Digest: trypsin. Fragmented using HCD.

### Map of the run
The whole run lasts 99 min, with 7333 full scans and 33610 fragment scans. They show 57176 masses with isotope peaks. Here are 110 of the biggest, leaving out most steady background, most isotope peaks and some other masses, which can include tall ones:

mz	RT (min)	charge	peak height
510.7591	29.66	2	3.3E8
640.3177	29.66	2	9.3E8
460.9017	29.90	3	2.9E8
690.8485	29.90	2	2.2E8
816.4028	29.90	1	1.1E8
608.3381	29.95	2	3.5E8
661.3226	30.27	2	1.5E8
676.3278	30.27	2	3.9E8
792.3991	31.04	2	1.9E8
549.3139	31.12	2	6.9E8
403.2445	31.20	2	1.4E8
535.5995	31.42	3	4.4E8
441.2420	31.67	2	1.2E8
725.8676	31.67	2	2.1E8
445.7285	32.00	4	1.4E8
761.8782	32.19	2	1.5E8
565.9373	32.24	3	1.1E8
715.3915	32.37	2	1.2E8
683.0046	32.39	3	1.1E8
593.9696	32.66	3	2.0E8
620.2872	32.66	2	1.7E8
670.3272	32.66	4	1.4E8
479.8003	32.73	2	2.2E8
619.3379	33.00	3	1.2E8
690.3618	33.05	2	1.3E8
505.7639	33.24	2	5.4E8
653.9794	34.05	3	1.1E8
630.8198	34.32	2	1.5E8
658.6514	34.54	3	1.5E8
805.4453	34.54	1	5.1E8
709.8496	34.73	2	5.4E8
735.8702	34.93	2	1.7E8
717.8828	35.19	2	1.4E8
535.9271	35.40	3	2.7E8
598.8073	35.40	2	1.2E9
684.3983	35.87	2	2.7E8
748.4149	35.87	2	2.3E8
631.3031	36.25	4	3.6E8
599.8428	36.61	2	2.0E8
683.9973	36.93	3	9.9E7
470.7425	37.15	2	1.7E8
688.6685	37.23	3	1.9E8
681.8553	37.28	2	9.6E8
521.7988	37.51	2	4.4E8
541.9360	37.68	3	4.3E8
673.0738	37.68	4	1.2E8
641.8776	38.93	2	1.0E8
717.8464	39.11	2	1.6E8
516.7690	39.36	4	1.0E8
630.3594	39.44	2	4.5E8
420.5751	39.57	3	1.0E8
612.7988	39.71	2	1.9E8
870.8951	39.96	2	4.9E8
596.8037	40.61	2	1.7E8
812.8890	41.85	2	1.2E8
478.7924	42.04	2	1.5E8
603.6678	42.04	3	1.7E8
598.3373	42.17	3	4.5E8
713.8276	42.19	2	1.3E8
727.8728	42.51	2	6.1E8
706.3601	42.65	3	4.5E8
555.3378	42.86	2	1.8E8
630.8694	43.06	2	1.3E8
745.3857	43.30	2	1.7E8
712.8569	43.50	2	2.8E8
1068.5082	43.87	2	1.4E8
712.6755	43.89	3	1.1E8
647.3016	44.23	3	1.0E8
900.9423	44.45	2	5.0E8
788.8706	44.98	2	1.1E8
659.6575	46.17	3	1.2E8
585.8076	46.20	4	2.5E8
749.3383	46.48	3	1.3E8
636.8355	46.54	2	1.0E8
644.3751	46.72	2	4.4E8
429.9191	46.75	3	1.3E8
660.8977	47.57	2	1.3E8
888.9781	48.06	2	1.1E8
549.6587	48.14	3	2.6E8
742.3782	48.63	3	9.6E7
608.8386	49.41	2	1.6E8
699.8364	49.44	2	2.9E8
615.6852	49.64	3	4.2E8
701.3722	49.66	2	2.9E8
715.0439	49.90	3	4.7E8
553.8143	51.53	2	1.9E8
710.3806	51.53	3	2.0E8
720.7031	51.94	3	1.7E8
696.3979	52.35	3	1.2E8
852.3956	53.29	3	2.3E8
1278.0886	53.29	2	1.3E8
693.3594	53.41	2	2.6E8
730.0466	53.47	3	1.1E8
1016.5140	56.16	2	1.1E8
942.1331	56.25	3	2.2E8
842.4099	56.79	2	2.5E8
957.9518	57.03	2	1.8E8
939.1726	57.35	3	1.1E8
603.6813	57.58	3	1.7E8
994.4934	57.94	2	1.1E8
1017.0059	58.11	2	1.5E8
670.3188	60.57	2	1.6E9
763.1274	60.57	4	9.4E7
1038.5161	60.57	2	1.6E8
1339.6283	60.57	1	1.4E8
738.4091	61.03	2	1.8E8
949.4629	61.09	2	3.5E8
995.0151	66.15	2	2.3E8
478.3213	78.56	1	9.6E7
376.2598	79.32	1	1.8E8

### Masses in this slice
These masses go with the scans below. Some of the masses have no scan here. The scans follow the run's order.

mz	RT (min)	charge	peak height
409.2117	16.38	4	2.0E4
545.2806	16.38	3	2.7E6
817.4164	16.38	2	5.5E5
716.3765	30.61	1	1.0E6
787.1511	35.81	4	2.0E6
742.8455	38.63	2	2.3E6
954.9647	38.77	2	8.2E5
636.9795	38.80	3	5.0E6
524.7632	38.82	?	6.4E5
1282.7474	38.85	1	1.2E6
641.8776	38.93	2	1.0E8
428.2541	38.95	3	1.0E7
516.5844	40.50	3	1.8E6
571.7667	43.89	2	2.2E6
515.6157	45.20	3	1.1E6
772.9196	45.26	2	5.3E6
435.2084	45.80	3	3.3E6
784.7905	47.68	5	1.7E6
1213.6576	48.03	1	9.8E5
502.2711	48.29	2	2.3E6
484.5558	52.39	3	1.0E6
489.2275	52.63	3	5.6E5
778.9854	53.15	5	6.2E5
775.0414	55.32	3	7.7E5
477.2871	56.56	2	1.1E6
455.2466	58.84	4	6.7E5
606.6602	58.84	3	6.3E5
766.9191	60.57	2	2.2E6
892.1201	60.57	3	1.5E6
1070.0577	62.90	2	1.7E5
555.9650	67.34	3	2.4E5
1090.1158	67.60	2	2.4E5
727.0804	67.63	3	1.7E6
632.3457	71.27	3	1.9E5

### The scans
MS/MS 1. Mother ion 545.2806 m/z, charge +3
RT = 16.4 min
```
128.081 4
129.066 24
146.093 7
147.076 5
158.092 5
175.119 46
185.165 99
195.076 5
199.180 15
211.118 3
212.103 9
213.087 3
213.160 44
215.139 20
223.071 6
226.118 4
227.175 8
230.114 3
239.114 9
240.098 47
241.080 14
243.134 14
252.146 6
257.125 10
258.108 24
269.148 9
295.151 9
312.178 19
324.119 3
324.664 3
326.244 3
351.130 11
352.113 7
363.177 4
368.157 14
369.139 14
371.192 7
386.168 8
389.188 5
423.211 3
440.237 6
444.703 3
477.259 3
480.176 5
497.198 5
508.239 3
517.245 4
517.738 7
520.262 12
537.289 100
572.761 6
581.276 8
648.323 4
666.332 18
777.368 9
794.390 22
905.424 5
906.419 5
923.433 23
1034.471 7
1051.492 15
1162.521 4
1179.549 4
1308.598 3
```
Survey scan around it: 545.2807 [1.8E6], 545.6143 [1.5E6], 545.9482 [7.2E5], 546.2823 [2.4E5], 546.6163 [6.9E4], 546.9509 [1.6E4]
Interpreted peaks: 537.289 y4, 185.165 a2, 240.098 internal EQ-H2O, 175.119 y1, 213.160 b2, 258.108 internal EQ, 923.433 y7, 794.390 y6, 215.139 internal LE-CO, 312.178 y2, 666.332 y5, 1051.492 y8, 199.180 internal LL-CO, 368.157 internal EQQ-H2O, 243.134 internal LE, 520.262 y4-NH3, 257.125 internal QQ, 269.148 y4^2, 295.151 y2-NH3, 777.368 y6-NH3, 386.168 internal EQQ, 581.276 y9-H2O^2, 227.175 internal LL, 1034.471 y8-NH3, 517.738 y8-NH3^2, 371.192 internal LEQ, 440.237 y3, 158.092 y1-NH3, 389.188 y6-NH3^2, 905.424 y7-H2O, 226.118 internal PQ, 1162.521 y9-NH3, 648.323 y5-H2O, 363.177 internal PQH, 1179.549 y9, 517.245 y8-H2O^2, 324.664 y5-H2O^2, 1308.598 y10, 230.114 internal EQ-CO, 423.211 y3-NH3, 326.244 b3
Leading candidate: VLLEQQEQEPQHR [firm]

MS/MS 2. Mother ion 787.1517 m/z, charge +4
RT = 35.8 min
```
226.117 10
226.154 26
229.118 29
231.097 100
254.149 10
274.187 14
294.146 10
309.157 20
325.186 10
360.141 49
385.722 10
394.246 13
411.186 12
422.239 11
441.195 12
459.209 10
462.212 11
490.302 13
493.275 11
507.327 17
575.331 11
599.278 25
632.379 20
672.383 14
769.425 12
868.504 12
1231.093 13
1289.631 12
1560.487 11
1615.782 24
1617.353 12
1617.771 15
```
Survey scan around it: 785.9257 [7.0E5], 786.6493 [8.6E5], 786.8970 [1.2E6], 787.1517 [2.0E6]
Interpreted peaks: 231.097 b2, 360.141 b3, 599.278 y5, 1615.782 y15, 490.302 internal PPPVV, 441.195 b4-H2O, 575.331 internal PVVAAH, 459.209 b4
Leading candidate: TEEVTTPPPVVAAHVPTETTATTTIHEGEK with an M+2 precursor [tentative]

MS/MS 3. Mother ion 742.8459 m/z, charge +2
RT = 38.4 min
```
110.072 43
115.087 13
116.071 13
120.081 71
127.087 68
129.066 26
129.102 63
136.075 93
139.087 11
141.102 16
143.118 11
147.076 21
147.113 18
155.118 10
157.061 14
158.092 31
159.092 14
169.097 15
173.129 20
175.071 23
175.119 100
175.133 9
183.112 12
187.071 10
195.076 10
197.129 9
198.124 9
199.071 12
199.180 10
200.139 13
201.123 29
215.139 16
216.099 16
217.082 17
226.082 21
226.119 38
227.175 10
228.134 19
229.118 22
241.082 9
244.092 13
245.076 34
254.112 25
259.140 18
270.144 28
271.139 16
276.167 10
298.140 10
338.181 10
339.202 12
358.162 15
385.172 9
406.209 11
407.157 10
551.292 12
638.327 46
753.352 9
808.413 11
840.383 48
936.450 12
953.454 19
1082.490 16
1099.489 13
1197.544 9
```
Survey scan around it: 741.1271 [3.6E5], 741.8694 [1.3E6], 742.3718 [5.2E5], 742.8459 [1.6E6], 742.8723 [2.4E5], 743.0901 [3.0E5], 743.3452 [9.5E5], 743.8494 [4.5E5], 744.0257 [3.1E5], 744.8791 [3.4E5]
Interpreted peaks: 175.119 y1, 120.081 Imm-F, 840.383 y8, 638.327 y6, 158.092 y1-NH3, 270.144 b3-H2O, 175.071 b2, 147.076 a2, 259.140 y2-NH3, 216.099 internal SGA, 358.162 internal LDE, 157.061 b2-H2O, 936.450 y9-NH3, 551.292 y5, 406.209 y3-NH3, 276.167 y2, 385.172 b4-H2O, 1197.544 y11, 753.352 y7
Leading candidate: SSLDEISDSGAFTR [firm]

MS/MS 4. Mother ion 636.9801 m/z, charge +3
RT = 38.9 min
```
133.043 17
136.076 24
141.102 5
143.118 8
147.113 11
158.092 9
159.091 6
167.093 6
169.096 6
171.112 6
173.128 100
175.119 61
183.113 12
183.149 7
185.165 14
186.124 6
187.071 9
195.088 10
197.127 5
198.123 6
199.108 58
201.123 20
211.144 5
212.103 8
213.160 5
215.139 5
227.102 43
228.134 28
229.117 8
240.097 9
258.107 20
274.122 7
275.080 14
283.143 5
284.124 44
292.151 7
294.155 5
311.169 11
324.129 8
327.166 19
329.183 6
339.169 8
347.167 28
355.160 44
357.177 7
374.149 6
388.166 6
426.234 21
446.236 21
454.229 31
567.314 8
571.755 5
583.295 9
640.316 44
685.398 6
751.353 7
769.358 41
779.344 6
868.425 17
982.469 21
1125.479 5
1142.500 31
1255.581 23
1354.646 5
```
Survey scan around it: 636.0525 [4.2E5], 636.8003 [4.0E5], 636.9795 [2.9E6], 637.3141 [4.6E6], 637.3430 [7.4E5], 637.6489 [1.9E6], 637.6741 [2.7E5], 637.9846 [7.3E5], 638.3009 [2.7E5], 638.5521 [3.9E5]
Interpreted peaks: 173.128 a2, 175.119 y1, 199.108 internal PE-CO, 355.160 internal PEGA, 640.316 y6, 284.124 internal PEG, 227.102 internal PE, 769.358 y7, 454.229 internal PEGAV, 1142.500 y10, 347.167 y3, 228.134 internal GAV, 1255.581 y11, 982.469 y9, 446.236 y4, 258.107 internal EGA, 201.123 b2, 133.043 Imm-C(cam), 868.425 y8, 185.165 internal VI-CO, 275.080 internal C[Carbamidomethyl]N, 183.113 b2-H2O, 195.088 internal GH, 158.092 y1-NH3, 240.097 internal EGA-H2O, 583.295 y5, 187.071 internal EG, 324.129 internal EGH, 229.117 internal VE, 567.314 internal PEGAVI, 143.118 internal AV-CO, 274.122 internal IC[Carbamidomethyl], 292.151 y5^2, 357.177 internal EGAV, 183.149 internal IP-CO, 751.353 y7-H2O, 388.166 internal IC[Carbamidomethyl]N, 167.093 internal GH-CO, 374.149 internal C[Carbamidomethyl]NV, 171.112 internal AV, 571.755 y10^2, 1125.479 y10-NH3, 213.160 internal VI, 294.155 internal GHV, 283.143 y5-H2O^2, 211.144 internal IP, 1354.646 y12
Leading candidate: SIPEGAVIC[Carbamidomethyl]NVEGHVGDR [firm]

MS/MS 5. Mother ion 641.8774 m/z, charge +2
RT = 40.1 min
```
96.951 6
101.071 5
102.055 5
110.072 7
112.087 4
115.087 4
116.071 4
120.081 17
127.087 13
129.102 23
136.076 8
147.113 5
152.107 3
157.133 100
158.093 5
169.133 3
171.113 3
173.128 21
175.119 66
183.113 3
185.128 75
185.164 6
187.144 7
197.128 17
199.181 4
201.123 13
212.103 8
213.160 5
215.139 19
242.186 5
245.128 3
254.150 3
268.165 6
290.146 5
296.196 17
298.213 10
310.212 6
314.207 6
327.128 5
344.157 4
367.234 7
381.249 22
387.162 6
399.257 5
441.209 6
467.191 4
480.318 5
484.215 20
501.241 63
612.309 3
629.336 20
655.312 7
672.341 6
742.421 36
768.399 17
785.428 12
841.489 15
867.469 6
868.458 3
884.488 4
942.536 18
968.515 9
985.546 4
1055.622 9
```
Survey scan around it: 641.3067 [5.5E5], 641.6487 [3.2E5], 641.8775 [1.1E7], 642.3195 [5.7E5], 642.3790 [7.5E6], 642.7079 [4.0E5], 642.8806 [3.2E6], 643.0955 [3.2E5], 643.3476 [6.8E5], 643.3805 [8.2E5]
Interpreted peaks: 157.133 a2, 185.128 b2, 175.119 y1, 501.241 y4, 381.249 b4-H2O, 173.128 internal TV-CO, 484.215 y4-NH3, 215.139 internal LT, 296.196 internal LTV-H2O, 768.399 y6-NH3, 197.128 internal LT-H2O, 201.123 internal TV, 785.428 y6, 298.213 b3, 968.515 y8-NH3, 212.103 internal PN, 187.144 internal LT-CO, 655.312 y5-NH3, 867.469 y7-NH3, 672.341 y5, 314.207 internal LTV, 387.162 y3-NH3, 185.164 internal VL-CO, 399.257 b4, 158.093 y1-NH3, 290.146 y2, 480.318 b5-H2O, 327.128 internal PND, 213.160 internal VL, 985.546 y8, 112.087 Imm-R-NH3, 884.488 y7, 183.113 internal TV-H2O
Leading candidate: AILTVLK[Carbamyl]PNDR [good]

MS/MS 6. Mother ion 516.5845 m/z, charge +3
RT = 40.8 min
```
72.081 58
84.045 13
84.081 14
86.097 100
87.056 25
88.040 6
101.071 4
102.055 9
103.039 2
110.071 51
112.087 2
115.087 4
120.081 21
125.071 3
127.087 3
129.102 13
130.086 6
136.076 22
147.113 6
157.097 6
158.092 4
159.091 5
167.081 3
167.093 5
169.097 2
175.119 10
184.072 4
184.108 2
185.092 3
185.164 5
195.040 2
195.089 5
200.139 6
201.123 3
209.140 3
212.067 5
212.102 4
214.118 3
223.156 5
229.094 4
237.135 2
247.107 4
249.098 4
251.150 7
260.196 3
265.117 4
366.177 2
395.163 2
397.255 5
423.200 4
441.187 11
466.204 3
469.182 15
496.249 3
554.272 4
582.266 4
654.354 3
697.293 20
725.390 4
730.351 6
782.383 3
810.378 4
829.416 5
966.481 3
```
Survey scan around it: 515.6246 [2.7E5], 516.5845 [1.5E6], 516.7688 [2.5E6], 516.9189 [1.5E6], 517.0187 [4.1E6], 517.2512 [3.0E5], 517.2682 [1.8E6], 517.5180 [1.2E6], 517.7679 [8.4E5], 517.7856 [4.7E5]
Interpreted peaks: 72.081 Imm-V, 110.071 Imm-H, 87.056 Imm-N, 136.076 Imm-Y, 120.081 Imm-F, 175.119 y1, 730.351 y6, 157.097 a2, 159.091 Imm-W, 829.416 y7, 158.092 y1-NH3, 554.272 a5, 582.266 b5, 185.092 b2, 167.081 b2-H2O, 496.249 y4, 966.481 y8, 112.087 Imm-R-NH3
Leading candidate: SPNPWHVSFSYAR [firm]

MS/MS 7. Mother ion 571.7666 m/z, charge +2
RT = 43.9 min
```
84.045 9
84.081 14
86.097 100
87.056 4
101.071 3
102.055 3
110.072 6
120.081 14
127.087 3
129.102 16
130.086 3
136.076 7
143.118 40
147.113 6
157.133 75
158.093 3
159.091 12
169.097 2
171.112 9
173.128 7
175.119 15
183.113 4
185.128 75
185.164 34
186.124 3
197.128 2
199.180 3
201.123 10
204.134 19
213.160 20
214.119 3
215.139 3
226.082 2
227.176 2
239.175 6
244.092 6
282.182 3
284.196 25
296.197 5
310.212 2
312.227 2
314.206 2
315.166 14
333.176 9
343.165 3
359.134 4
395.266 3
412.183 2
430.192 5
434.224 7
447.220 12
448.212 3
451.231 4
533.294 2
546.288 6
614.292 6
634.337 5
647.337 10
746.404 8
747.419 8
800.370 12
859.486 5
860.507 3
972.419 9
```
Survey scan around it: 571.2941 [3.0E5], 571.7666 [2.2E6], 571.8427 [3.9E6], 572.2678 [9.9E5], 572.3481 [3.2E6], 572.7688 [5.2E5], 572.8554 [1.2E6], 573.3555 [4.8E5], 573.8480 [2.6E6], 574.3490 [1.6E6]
Interpreted peaks: 143.118 a2, 175.119 y1, 120.081 Imm-F, 159.091 Imm-W, 800.370 y5, 171.112 b2, 972.419 y7, 84.045 Imm-E-H2O, 136.076 Imm-Y, 614.292 y4, 451.231 y3, 102.055 Imm-E, 158.093 y1-NH3
Leading candidate: AVGDWYFER [firm]
Further peaks fit a co-eluting peptide: AIVIVTVNEGK, 2+, precursor 571.84. Ions: 147.113 y1, 185.128 b2, 204.134 y2, 284.196 b3, 333.176 y3, 447.220 y4, 546.288 y5, 647.337 y6, 746.404 y7, 859.486 y8

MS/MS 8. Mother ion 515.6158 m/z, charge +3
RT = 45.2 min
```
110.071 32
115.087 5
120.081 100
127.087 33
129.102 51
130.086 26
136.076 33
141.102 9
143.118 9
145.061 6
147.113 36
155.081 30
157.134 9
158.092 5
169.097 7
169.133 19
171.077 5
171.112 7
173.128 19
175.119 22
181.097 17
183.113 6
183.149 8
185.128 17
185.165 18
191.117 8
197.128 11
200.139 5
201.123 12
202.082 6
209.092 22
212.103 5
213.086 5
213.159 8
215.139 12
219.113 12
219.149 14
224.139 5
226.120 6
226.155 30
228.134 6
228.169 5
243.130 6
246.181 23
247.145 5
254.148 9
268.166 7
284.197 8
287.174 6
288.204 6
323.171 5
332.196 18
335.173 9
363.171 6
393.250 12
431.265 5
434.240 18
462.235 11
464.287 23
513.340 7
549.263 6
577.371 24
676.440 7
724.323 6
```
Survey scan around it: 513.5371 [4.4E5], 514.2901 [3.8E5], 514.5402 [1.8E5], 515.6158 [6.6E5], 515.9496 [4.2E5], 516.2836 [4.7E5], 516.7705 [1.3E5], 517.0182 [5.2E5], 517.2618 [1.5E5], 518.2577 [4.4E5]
Interpreted peaks: 120.081 Imm-F, 129.102 y1-H2O, 147.113 y1, 130.086 y1-NH3, 577.371 y5, 464.287 y4, 246.181 y2, 209.092 b2-H2O, 332.196 internal IAF, 393.250 y3, 462.235 b5-H2O, 197.128 y3^2, 254.148 internal GPV, 284.197 internal VIA, 676.440 y6, 202.082 internal SGG, 549.263 b6-H2O, 431.265 internal VIAF, 228.169 y2-H2O
Leading candidate: EPGPVSGGSTVIAFVK [good]

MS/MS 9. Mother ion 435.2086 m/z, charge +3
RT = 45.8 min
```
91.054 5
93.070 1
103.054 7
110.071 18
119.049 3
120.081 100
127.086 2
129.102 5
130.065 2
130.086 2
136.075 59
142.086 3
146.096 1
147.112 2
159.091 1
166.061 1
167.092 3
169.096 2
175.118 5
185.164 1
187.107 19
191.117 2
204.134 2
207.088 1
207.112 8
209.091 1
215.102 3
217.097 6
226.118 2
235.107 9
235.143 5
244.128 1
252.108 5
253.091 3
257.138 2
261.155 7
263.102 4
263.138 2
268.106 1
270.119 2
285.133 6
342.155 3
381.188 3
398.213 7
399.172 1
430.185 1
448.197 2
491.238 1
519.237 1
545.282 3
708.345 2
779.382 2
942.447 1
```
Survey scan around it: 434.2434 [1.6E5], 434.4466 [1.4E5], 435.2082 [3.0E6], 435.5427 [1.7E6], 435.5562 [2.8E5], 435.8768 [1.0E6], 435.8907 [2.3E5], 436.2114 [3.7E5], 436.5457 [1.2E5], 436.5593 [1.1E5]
Interpreted peaks: 120.081 Imm-F, 136.075 Imm-Y, 187.107 internal DV-CO, 110.071 Imm-H, 235.107 a2, 261.155 y2, 398.213 y3, 285.133 internal FH, 252.108 internal HN, 235.143 internal VY-CO, 129.102 y1-H2O, 263.102 b2, 545.282 y4, 215.102 internal DV, 381.188 y3-NH3, 708.345 y5, 448.197 internal YFH, 779.382 y6, 257.138 internal FH-CO, 147.112 y1, 263.138 internal VY, 130.086 y1-NH3, 244.128 y2-NH3, 519.237 internal AYFH, 942.447 y7
Leading candidate: FDVYAYFHNK [firm]

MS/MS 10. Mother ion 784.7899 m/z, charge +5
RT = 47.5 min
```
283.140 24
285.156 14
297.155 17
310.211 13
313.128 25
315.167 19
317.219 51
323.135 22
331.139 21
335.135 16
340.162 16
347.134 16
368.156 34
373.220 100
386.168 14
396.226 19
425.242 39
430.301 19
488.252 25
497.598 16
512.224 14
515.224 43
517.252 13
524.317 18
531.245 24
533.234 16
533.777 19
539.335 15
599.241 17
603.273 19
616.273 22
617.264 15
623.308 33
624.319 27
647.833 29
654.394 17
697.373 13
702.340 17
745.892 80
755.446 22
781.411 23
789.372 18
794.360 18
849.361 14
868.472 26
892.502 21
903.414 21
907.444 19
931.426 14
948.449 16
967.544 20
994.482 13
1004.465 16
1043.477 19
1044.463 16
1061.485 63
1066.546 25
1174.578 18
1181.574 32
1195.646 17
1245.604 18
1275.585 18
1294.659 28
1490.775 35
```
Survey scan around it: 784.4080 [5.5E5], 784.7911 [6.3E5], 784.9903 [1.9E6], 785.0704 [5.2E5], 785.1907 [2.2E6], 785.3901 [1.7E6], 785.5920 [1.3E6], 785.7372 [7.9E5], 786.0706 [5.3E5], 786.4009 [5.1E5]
Interpreted peaks: 745.892 y13^2, 317.219 y3, 515.224 b5-H2O, 425.242 internal PVLD, 1490.775 y13, 368.156 b4-H2O, 1181.574 y10, 647.833 y11^2, 1294.659 y11, 1066.546 y9, 488.252 internal IIM[Oxidation]N, 283.140 internal PGQ, 781.411 y14^2, 755.446 y7, 616.273 b6-H2O, 892.502 y8, 533.777 y9^2, 315.167 internal SQV, 430.301 y4, 396.226 internal PGQI, 654.394 y6, 297.155 internal SQV-H2O, 948.449 b9, 335.135 internal NGY, 533.234 b5, 497.598 y13^3, 617.264 b6-NH3, 931.426 b9-NH3, 285.156 internal IGN, 386.168 b4, 310.211 internal PVL, 697.373 y12^2
Leading candidate: EAANFTSQVIIM[Oxidation]NHPGQIGNGYAPVLDC[Propionamide]HTSHIAVK [speculative]; or EAANFTSQVIIMNHP[Oxidation]GQIGNGYAPVLDC[Propionamide]HTSHIAVK [speculative]
The site of the modification is ambiguous.

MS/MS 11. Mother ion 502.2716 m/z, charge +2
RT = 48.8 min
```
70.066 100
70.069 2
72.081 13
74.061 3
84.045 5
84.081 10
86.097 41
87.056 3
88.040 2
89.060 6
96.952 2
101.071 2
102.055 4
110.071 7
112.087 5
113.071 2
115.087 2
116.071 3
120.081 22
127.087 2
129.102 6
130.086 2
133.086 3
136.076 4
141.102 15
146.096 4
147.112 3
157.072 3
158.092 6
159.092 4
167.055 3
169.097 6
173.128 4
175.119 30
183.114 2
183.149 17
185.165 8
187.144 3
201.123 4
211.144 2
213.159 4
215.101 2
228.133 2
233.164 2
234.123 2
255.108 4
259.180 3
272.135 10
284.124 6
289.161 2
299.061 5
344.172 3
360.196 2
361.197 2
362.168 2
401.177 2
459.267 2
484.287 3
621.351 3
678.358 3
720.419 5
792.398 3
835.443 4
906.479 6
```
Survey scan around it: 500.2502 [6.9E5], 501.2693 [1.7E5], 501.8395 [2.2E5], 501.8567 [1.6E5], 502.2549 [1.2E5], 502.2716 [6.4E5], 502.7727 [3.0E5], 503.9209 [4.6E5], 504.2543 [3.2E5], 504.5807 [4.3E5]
Interpreted peaks: 70.066 Imm-P, 86.097 Imm-L/I, 175.119 y1, 120.081 Imm-F, 141.102 a2, 72.081 Imm-V, 284.124 b3, 158.092 y1-NH3, 169.097 b2, 906.479 y7, 112.087 Imm-R-NH3, 720.419 y5, 835.443 y6, 159.092 Imm-W, 344.172 y2-NH3, 621.351 y4, 361.197 y2, 88.040 Imm-D, 362.168 internal DVF, 215.101 internal DV
Leading candidate: PADVFLWR [firm]

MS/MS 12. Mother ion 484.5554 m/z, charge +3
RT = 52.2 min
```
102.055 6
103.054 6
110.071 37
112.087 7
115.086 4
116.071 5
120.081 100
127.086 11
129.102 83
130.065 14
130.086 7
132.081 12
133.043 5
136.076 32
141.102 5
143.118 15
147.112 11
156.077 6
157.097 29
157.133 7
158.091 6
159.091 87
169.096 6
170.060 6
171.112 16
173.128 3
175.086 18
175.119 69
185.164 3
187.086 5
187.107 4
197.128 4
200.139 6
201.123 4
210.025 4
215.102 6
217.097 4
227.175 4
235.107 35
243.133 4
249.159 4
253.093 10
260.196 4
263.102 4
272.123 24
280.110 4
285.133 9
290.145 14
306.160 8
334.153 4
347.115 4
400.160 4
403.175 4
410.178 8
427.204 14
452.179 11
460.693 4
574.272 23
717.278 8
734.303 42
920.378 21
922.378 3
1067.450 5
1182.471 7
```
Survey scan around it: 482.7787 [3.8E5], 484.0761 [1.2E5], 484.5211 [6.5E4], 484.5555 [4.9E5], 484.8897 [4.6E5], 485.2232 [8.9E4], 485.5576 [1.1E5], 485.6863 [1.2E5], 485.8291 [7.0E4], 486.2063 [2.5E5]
Interpreted peaks: 120.081 Imm-F, 159.091 Imm-W, 129.102 internal GV-CO, 175.119 y1, 734.303 y5, 110.071 Imm-H, 235.107 internal DF-CO, 157.097 internal GV, 272.123 internal GVD, 574.272 y4, 920.378 y6, 171.112 b2, 143.118 a2, 427.204 y3, 290.145 y2, 452.179 y6-NH3^2, 253.093 internal HD, 285.133 internal FH, 717.278 y5-NH3, 410.178 y3-NH3, 306.160 internal FW-CO, 1182.471 y8, 112.087 Imm-R-NH3, 158.091 y1-NH3, 215.102 internal VD, 1067.450 y7, 133.043 Imm-C(cam), 460.693 y6^2, 263.102 internal DF, 334.153 internal FW, 347.115 internal WC[Carbamidomethyl], 187.107 internal VD-CO, 400.160 internal FHD
Leading candidate: LGVDFWC[Carbamidomethyl]FHDR [firm]

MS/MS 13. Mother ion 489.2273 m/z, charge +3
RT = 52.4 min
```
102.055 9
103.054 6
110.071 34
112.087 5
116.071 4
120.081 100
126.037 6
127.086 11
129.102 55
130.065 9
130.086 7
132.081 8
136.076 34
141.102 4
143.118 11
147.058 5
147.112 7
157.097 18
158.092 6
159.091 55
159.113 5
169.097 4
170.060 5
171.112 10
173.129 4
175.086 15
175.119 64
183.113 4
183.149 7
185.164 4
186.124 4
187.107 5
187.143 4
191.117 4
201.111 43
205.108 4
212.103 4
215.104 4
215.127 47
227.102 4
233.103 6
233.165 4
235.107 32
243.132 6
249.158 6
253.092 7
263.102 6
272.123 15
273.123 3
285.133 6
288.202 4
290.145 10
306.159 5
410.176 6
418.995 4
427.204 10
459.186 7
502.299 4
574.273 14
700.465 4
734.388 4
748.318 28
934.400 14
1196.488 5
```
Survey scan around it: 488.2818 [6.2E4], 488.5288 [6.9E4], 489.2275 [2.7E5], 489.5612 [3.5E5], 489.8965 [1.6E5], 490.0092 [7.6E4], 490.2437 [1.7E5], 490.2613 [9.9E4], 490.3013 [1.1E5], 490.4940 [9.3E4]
Compared with scan 12, the neutral mass is about 14.02 Da heavier. The peaks in common include scan 12's b2, y1, y2, y3 and y4. Shifted by that mass: that scan's y5 to 748.318, y6 to 934.400, y8 to 1196.488.
Interpreted peaks: 120.081 Imm-F, 175.119 y1, 159.091 Imm-W, 129.102 internal GV-CO, 110.071 Imm-H, 235.107 internal DF-CO, 748.318 y5, 157.097 internal GV, 272.123 internal GVD, 934.400 y6, 574.273 y4, 143.118 a2, 427.204 y3, 290.145 y2, 171.112 b2, 253.092 internal HD, 459.186 y6-NH3^2, 285.133 internal FH, 158.092 y1-NH3, 263.102 internal DF, 410.176 y3-NH3, 187.107 internal VD-CO, 1196.488 y8, 112.087 Imm-R-NH3, 215.104 internal VD
Leading candidate: LGVDFWC[Propionamide]FHDR [good]

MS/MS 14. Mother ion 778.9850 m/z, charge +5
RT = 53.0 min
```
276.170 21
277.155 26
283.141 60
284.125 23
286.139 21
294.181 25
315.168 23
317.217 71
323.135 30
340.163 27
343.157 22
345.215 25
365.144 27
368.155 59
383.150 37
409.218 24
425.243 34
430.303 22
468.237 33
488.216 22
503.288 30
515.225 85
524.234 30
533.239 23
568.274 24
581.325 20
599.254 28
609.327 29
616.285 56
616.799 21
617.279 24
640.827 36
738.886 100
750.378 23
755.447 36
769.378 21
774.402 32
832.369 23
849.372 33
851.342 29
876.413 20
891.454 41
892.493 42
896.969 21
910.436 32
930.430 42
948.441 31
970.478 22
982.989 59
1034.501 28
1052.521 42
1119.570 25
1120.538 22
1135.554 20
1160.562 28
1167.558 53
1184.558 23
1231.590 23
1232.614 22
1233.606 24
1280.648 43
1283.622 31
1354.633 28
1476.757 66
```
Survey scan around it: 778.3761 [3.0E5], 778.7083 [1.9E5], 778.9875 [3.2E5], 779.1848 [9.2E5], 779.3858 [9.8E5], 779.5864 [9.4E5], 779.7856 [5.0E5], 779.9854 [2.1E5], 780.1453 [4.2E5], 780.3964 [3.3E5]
Interpreted peaks: 738.886 y13^2, 515.225 b5-H2O, 317.217 y3, 1476.757 y13, 283.141 internal PGQ, 368.155 b4-H2O, 1167.558 y10, 1280.648 y11, 930.430 b9-H2O, 1052.521 y9, 892.493 y8, 383.150 internal MNH, 640.827 y11^2, 755.447 y7, 425.243 internal PVLD, 849.372 b8, 774.402 y14^2, 948.441 b9, 1034.501 y9-H2O, 1119.570 y21^2, 568.274 internal PGQIGN[Deamidated], 409.218 internal SHIA, 315.168 internal SQV, 533.239 b5, 970.478 y18^2, 430.303 y4, 488.216 internal VLDC[Carbamidomethyl], 286.139 internal IGN[Deamidated]
Leading candidate: EAANFTSQVIIMNHPGQIGN[Deamidated]GYAPVLDC[Carbamidomethyl]HTSHIAVK [fair]

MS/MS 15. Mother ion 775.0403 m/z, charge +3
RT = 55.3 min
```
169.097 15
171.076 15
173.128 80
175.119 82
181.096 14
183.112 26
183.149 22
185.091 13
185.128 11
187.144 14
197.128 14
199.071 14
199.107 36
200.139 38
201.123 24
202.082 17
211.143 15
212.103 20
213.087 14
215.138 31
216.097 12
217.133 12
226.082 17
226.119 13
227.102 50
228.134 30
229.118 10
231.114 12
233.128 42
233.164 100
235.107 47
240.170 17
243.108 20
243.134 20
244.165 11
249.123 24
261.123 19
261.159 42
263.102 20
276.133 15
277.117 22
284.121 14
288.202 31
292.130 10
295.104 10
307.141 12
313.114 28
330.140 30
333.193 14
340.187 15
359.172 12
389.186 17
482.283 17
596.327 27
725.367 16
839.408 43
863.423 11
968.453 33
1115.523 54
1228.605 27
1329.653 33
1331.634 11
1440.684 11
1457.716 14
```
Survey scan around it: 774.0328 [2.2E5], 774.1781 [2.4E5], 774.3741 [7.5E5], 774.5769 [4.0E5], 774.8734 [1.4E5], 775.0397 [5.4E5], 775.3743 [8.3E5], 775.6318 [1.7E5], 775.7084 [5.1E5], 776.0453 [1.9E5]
Interpreted peaks: 233.164 a2, 175.119 y1, 1115.523 y9, 839.408 y7, 261.159 b2, 233.128 y4-NH3^2, 968.453 y8, 1329.653 y11, 288.202 y2, 330.140 internal SNQ, 1228.605 y10, 596.327 y5, 482.283 y4, 725.367 y6, 1457.716 y12, 1440.684 y12-NH3
Leading candidate: IFESNQFQTLFENENGHIR [firm]

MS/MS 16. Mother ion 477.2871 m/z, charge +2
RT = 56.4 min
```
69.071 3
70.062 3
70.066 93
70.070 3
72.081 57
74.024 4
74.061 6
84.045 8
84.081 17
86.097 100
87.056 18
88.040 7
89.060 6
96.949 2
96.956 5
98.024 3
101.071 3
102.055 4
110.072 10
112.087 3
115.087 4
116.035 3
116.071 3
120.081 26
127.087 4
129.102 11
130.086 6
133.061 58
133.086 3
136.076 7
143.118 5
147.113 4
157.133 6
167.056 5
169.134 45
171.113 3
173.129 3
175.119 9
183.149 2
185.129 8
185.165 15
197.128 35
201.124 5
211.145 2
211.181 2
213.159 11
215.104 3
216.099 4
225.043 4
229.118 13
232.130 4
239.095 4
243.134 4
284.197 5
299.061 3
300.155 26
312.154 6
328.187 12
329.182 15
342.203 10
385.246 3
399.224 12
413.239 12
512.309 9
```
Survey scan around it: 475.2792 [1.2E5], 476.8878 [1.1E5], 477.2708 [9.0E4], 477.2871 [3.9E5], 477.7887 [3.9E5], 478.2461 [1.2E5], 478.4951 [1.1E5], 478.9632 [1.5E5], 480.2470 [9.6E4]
Interpreted peaks: 86.097 Imm-L/I, 70.066 Imm-P, 133.061 y1, 72.081 Imm-V, 169.134 internal PV-CO, 197.128 internal PV, 300.155 internal DLA, 87.056 Imm-N, 185.165 a2, 329.182 y3, 229.118 internal LD, 413.239 internal LDLA, 328.187 b3, 213.159 b2, 342.203 internal LDL, 512.309 b5, 185.129 internal LA, 88.040 Imm-D, 312.154 y3-NH3, 157.133 internal LA-CO, 201.124 internal LD-CO, 232.130 y2, 116.035 y1-NH3, 215.104 y2-NH3, 183.149 internal IP-CO, 211.145 internal IP
Leading candidate: VLDLAIPVN [tentative]; or VLDLALPVN [tentative]
Leucine and isoleucine cannot be told apart here.

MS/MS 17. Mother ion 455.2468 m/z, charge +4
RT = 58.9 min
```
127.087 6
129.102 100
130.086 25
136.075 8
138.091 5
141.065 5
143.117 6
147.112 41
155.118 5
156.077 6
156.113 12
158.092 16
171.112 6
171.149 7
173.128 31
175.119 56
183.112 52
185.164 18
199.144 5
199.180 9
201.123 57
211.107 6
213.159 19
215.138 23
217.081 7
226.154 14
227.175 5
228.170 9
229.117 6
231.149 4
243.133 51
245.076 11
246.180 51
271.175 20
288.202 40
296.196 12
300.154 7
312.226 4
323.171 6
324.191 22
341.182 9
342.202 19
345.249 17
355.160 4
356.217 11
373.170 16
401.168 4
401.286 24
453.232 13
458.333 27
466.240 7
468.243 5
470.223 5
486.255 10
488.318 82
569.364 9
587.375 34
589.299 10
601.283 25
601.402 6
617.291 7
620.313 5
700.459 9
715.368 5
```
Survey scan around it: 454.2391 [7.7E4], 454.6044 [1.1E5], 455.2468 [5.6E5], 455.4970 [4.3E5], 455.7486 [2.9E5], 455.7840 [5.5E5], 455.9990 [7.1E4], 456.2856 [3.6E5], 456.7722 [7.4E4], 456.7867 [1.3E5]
Interpreted peaks: 488.318 y4, 201.123 a2, 175.119 y1, 288.202 y2, 601.283 b5, 401.286 y3, 271.175 y2-NH3, 158.092 y1-NH3, 373.170 internal KED, 486.255 b4, 341.182 internal DPK, 617.291 internal PKDEF, 229.117 b2, 211.107 b2-H2O, 601.402 y5, 468.243 b4-H2O, 470.223 internal KEDP, 355.160 internal KED-H2O
Leading candidate: DLKEDPKDEFLSLLR [firm]

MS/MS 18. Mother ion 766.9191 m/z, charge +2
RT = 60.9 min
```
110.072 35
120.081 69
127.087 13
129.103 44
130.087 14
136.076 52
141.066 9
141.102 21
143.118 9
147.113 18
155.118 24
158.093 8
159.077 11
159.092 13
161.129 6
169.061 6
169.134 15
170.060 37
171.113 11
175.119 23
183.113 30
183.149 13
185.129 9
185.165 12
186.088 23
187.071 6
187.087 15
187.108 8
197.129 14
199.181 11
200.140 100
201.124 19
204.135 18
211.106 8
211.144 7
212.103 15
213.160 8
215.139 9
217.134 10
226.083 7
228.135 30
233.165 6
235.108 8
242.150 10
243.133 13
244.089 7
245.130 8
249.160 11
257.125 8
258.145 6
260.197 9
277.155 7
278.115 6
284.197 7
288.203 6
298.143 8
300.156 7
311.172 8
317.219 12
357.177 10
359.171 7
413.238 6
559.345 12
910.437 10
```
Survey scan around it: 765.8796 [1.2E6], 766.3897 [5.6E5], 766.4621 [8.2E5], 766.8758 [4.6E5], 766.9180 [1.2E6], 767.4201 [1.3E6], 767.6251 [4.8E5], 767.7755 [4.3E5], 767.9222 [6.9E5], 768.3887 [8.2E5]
Interpreted peaks: 200.140 a2, 136.076 Imm-Y, 129.103 y1-H2O, 228.135 b2, 147.113 y1, 130.087 y1-NH3, 559.345 y4, 242.150 internal GLA, 357.177 b3, 260.197 y2, 211.106 b2-NH3, 284.197 internal LAV, 413.238 internal LE[Carbamidomethyl]I
Leading candidate: NIENYGLAVLE[Carbamidomethyl]IK [speculative]

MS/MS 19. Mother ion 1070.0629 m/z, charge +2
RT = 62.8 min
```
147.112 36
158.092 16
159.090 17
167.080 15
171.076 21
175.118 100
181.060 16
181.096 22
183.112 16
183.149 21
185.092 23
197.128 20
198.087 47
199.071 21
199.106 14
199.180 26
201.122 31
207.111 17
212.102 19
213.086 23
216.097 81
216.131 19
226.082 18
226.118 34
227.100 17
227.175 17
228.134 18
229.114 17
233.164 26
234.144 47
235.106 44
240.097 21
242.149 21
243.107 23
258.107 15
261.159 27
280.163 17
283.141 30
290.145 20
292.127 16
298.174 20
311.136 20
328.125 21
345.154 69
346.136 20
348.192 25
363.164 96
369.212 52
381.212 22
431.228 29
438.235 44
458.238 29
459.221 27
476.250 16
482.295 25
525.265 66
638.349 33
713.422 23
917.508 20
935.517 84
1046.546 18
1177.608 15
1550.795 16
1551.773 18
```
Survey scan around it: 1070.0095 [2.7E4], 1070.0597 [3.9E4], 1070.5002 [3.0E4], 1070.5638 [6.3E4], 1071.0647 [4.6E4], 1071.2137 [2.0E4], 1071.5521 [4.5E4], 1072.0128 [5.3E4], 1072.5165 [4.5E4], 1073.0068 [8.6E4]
Interpreted peaks: 363.164 b3, 935.517 y9, 216.097 b2, 345.154 b3-H2O, 525.265 y5, 234.144 y2, 198.087 b2-H2O, 235.106 internal SF, 438.235 y4, 147.112 y1, 226.118 internal QP, 638.349 y6, 201.122 internal LS, 458.238 b4-H2O, 261.159 internal FL, 459.221 b4-NH3, 199.180 internal LL-CO, 233.164 internal FL-CO, 348.192 internal SFL, 243.107 internal QN, 185.092 internal PS, 381.212 y3, 199.071 b2-NH3, 346.136 b3-NH3, 298.174 internal PSL, 917.508 y9-H2O, 216.131 y2-H2O, 1046.546 y10-NH3, 227.175 internal LL, 280.163 internal PSL-H2O, 207.111 internal SF-CO, 292.127 internal SGF, 183.112 internal LS-H2O, 476.250 b4, 167.080 internal PS-H2O, 1177.608 y11
Leading candidate: QSFLLSGTQNQPSLLSGFSK [firm]

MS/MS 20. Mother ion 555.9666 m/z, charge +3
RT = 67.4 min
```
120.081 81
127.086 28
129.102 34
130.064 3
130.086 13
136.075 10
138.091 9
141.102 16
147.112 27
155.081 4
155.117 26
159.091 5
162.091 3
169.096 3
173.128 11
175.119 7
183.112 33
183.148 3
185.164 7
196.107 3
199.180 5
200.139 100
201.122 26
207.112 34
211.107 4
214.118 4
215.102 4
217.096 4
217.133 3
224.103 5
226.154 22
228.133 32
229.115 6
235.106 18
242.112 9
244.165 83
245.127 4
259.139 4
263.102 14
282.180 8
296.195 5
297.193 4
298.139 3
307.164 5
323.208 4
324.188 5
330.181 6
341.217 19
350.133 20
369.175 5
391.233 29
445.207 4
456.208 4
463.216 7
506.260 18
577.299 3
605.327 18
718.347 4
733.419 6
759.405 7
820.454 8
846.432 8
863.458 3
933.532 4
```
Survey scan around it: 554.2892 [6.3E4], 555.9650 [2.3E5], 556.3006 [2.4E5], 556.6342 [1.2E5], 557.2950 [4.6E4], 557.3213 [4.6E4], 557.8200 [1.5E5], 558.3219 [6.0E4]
Interpreted peaks: -
Leading candidate: unknown

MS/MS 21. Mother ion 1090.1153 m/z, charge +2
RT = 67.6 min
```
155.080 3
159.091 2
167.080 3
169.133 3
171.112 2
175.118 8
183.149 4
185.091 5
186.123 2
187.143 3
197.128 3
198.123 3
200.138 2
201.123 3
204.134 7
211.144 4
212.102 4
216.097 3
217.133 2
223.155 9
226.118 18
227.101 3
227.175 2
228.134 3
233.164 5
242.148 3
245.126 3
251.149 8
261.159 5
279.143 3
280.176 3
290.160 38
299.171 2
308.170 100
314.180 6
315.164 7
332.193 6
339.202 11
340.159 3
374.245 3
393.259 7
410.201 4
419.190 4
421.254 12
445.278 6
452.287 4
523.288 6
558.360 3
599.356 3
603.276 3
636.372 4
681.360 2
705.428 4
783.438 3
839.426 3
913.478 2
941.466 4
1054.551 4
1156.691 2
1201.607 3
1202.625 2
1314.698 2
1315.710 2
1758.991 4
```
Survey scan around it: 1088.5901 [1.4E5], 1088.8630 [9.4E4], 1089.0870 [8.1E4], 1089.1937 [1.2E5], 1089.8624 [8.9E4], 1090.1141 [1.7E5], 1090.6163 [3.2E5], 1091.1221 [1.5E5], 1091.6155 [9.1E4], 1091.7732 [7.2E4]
Interpreted peaks: 308.170 b3, 290.160 b3-H2O, 226.118 internal PQ, 421.254 b4, 339.202 internal PQL, 223.155 internal LH-CO, 251.149 internal LH, 393.259 a4, 315.164 y3-NH3, 204.134 y2, 523.288 internal PSPQL, 332.193 y3, 314.180 y3-H2O, 445.278 y4, 261.159 internal IF, 185.091 internal PS, 233.164 internal IF-CO, 452.287 internal PQLI, 410.201 internal PSPQ, 183.149 internal LP-CO, 705.428 y6, 1758.991 y16, 211.144 internal LP, 636.372 internal PSPQLI, 419.190 internal PSFS, 242.148 internal QL, 599.356 internal PQLIF, 167.080 internal PS-H2O, 374.245 internal LIF, 280.176 a3, 839.426 b8, 603.276 internal PSFSPS, 198.123 internal PQ-CO, 558.360 y5, 227.175 internal LI, 299.171 internal IQG, 681.360 b13^2, 186.123 y2-H2O, 171.112 b2, 1156.691 y10
Leading candidate: GLHLPSFSPSPQLIFIIQGK [firm]

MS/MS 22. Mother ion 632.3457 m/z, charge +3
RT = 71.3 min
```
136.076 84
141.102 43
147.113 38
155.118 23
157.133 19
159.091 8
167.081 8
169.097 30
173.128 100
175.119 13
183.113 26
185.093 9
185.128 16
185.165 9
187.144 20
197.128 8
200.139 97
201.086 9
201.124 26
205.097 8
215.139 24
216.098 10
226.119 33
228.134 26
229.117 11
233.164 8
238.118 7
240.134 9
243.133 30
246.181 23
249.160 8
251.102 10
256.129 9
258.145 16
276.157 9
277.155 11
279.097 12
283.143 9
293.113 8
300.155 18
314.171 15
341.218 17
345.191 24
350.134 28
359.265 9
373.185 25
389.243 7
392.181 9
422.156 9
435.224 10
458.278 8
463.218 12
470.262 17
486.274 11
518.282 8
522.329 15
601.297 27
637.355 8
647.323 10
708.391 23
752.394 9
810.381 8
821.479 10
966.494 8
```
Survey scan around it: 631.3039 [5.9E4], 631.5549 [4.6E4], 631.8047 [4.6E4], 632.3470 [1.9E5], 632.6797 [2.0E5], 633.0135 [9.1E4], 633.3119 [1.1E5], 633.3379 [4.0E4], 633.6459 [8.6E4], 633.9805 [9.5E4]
Interpreted peaks: 173.128 a2, 136.076 Imm-Y, 147.113 y1, 226.119 internal PAG, 350.134 internal ADY, 601.297 internal PAGFLD, 183.113 b2-H2O, 201.124 b2, 373.185 internal PAGF, 708.391 y6, 246.181 y2, 300.155 internal LDA, 522.329 y4, 463.218 internal LADY, 486.274 internal PAGFL, 821.479 y7, 359.265 y3, 392.181 internal DYL, 637.355 y5
Leading candidate: SLPAGFLDATTLADYLVK [good]
Further peaks fit a co-eluting peptide: NILEAAFNTNYEEIEK, 3+, precursor 633.31. Ions: 228.134 b2, 276.157 y2, 341.218 b3, 470.262 b4, 518.282 y4, 647.323 y5

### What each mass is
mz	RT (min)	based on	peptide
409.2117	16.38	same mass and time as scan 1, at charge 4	VLLEQQEQEPQHR
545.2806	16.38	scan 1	VLLEQQEQEPQHR
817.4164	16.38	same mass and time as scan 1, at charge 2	VLLEQQEQEPQHR
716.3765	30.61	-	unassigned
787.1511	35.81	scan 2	TEEVTTPPPVVAAHVPTETTATTTIHEGEK with an M+2 precursor (uncertain)
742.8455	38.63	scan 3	SSLDEISDSGAFTR
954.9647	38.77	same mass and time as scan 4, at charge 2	SIPEGAVIC[Carbamidomethyl]NVEGHVGDR
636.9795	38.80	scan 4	SIPEGAVIC[Carbamidomethyl]NVEGHVGDR
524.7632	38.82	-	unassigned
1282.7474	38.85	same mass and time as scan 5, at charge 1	AILTVLK[Carbamyl]PNDR
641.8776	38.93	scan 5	AILTVLK[Carbamyl]PNDR
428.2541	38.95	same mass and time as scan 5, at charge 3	AILTVLK[Carbamyl]PNDR
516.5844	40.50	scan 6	SPNPWHVSFSYAR
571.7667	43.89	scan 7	AVGDWYFER
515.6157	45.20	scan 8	EPGPVSGGSTVIAFVK
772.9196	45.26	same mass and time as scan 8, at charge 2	EPGPVSGGSTVIAFVK
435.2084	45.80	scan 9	FDVYAYFHNK
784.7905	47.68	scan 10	EAANFTSQVIIM[Oxidation]NHPGQIGNGYAPVLDC[Propionamide]HTSHIAVK (only a guess)
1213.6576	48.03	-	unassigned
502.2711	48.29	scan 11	PADVFLWR
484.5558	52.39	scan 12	LGVDFWC[Carbamidomethyl]FHDR
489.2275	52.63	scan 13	LGVDFWC[Propionamide]FHDR
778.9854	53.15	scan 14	EAANFTSQVIIMNHPGQIGN[Deamidated]GYAPVLDC[Carbamidomethyl]HTSHIAVK (uncertain)
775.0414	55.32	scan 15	IFESNQFQTLFENENGHIR
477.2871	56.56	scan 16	VLDLAIPVN (I or L uncertain)
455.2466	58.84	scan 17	DLKEDPKDEFLSLLR
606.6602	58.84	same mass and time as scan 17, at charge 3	DLKEDPKDEFLSLLR
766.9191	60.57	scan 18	NIENYGLAVLE[Carbamidomethyl]IK (only a guess)
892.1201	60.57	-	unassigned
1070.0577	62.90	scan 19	QSFLLSGTQNQPSLLSGFSK
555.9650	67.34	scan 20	unassigned
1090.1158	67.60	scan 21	GLHLPSFSPSPQLIFIIQGK
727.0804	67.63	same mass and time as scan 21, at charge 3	GLHLPSFSPSPQLIFIIQGK
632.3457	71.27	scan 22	SLPAGFLDATTLADYLVK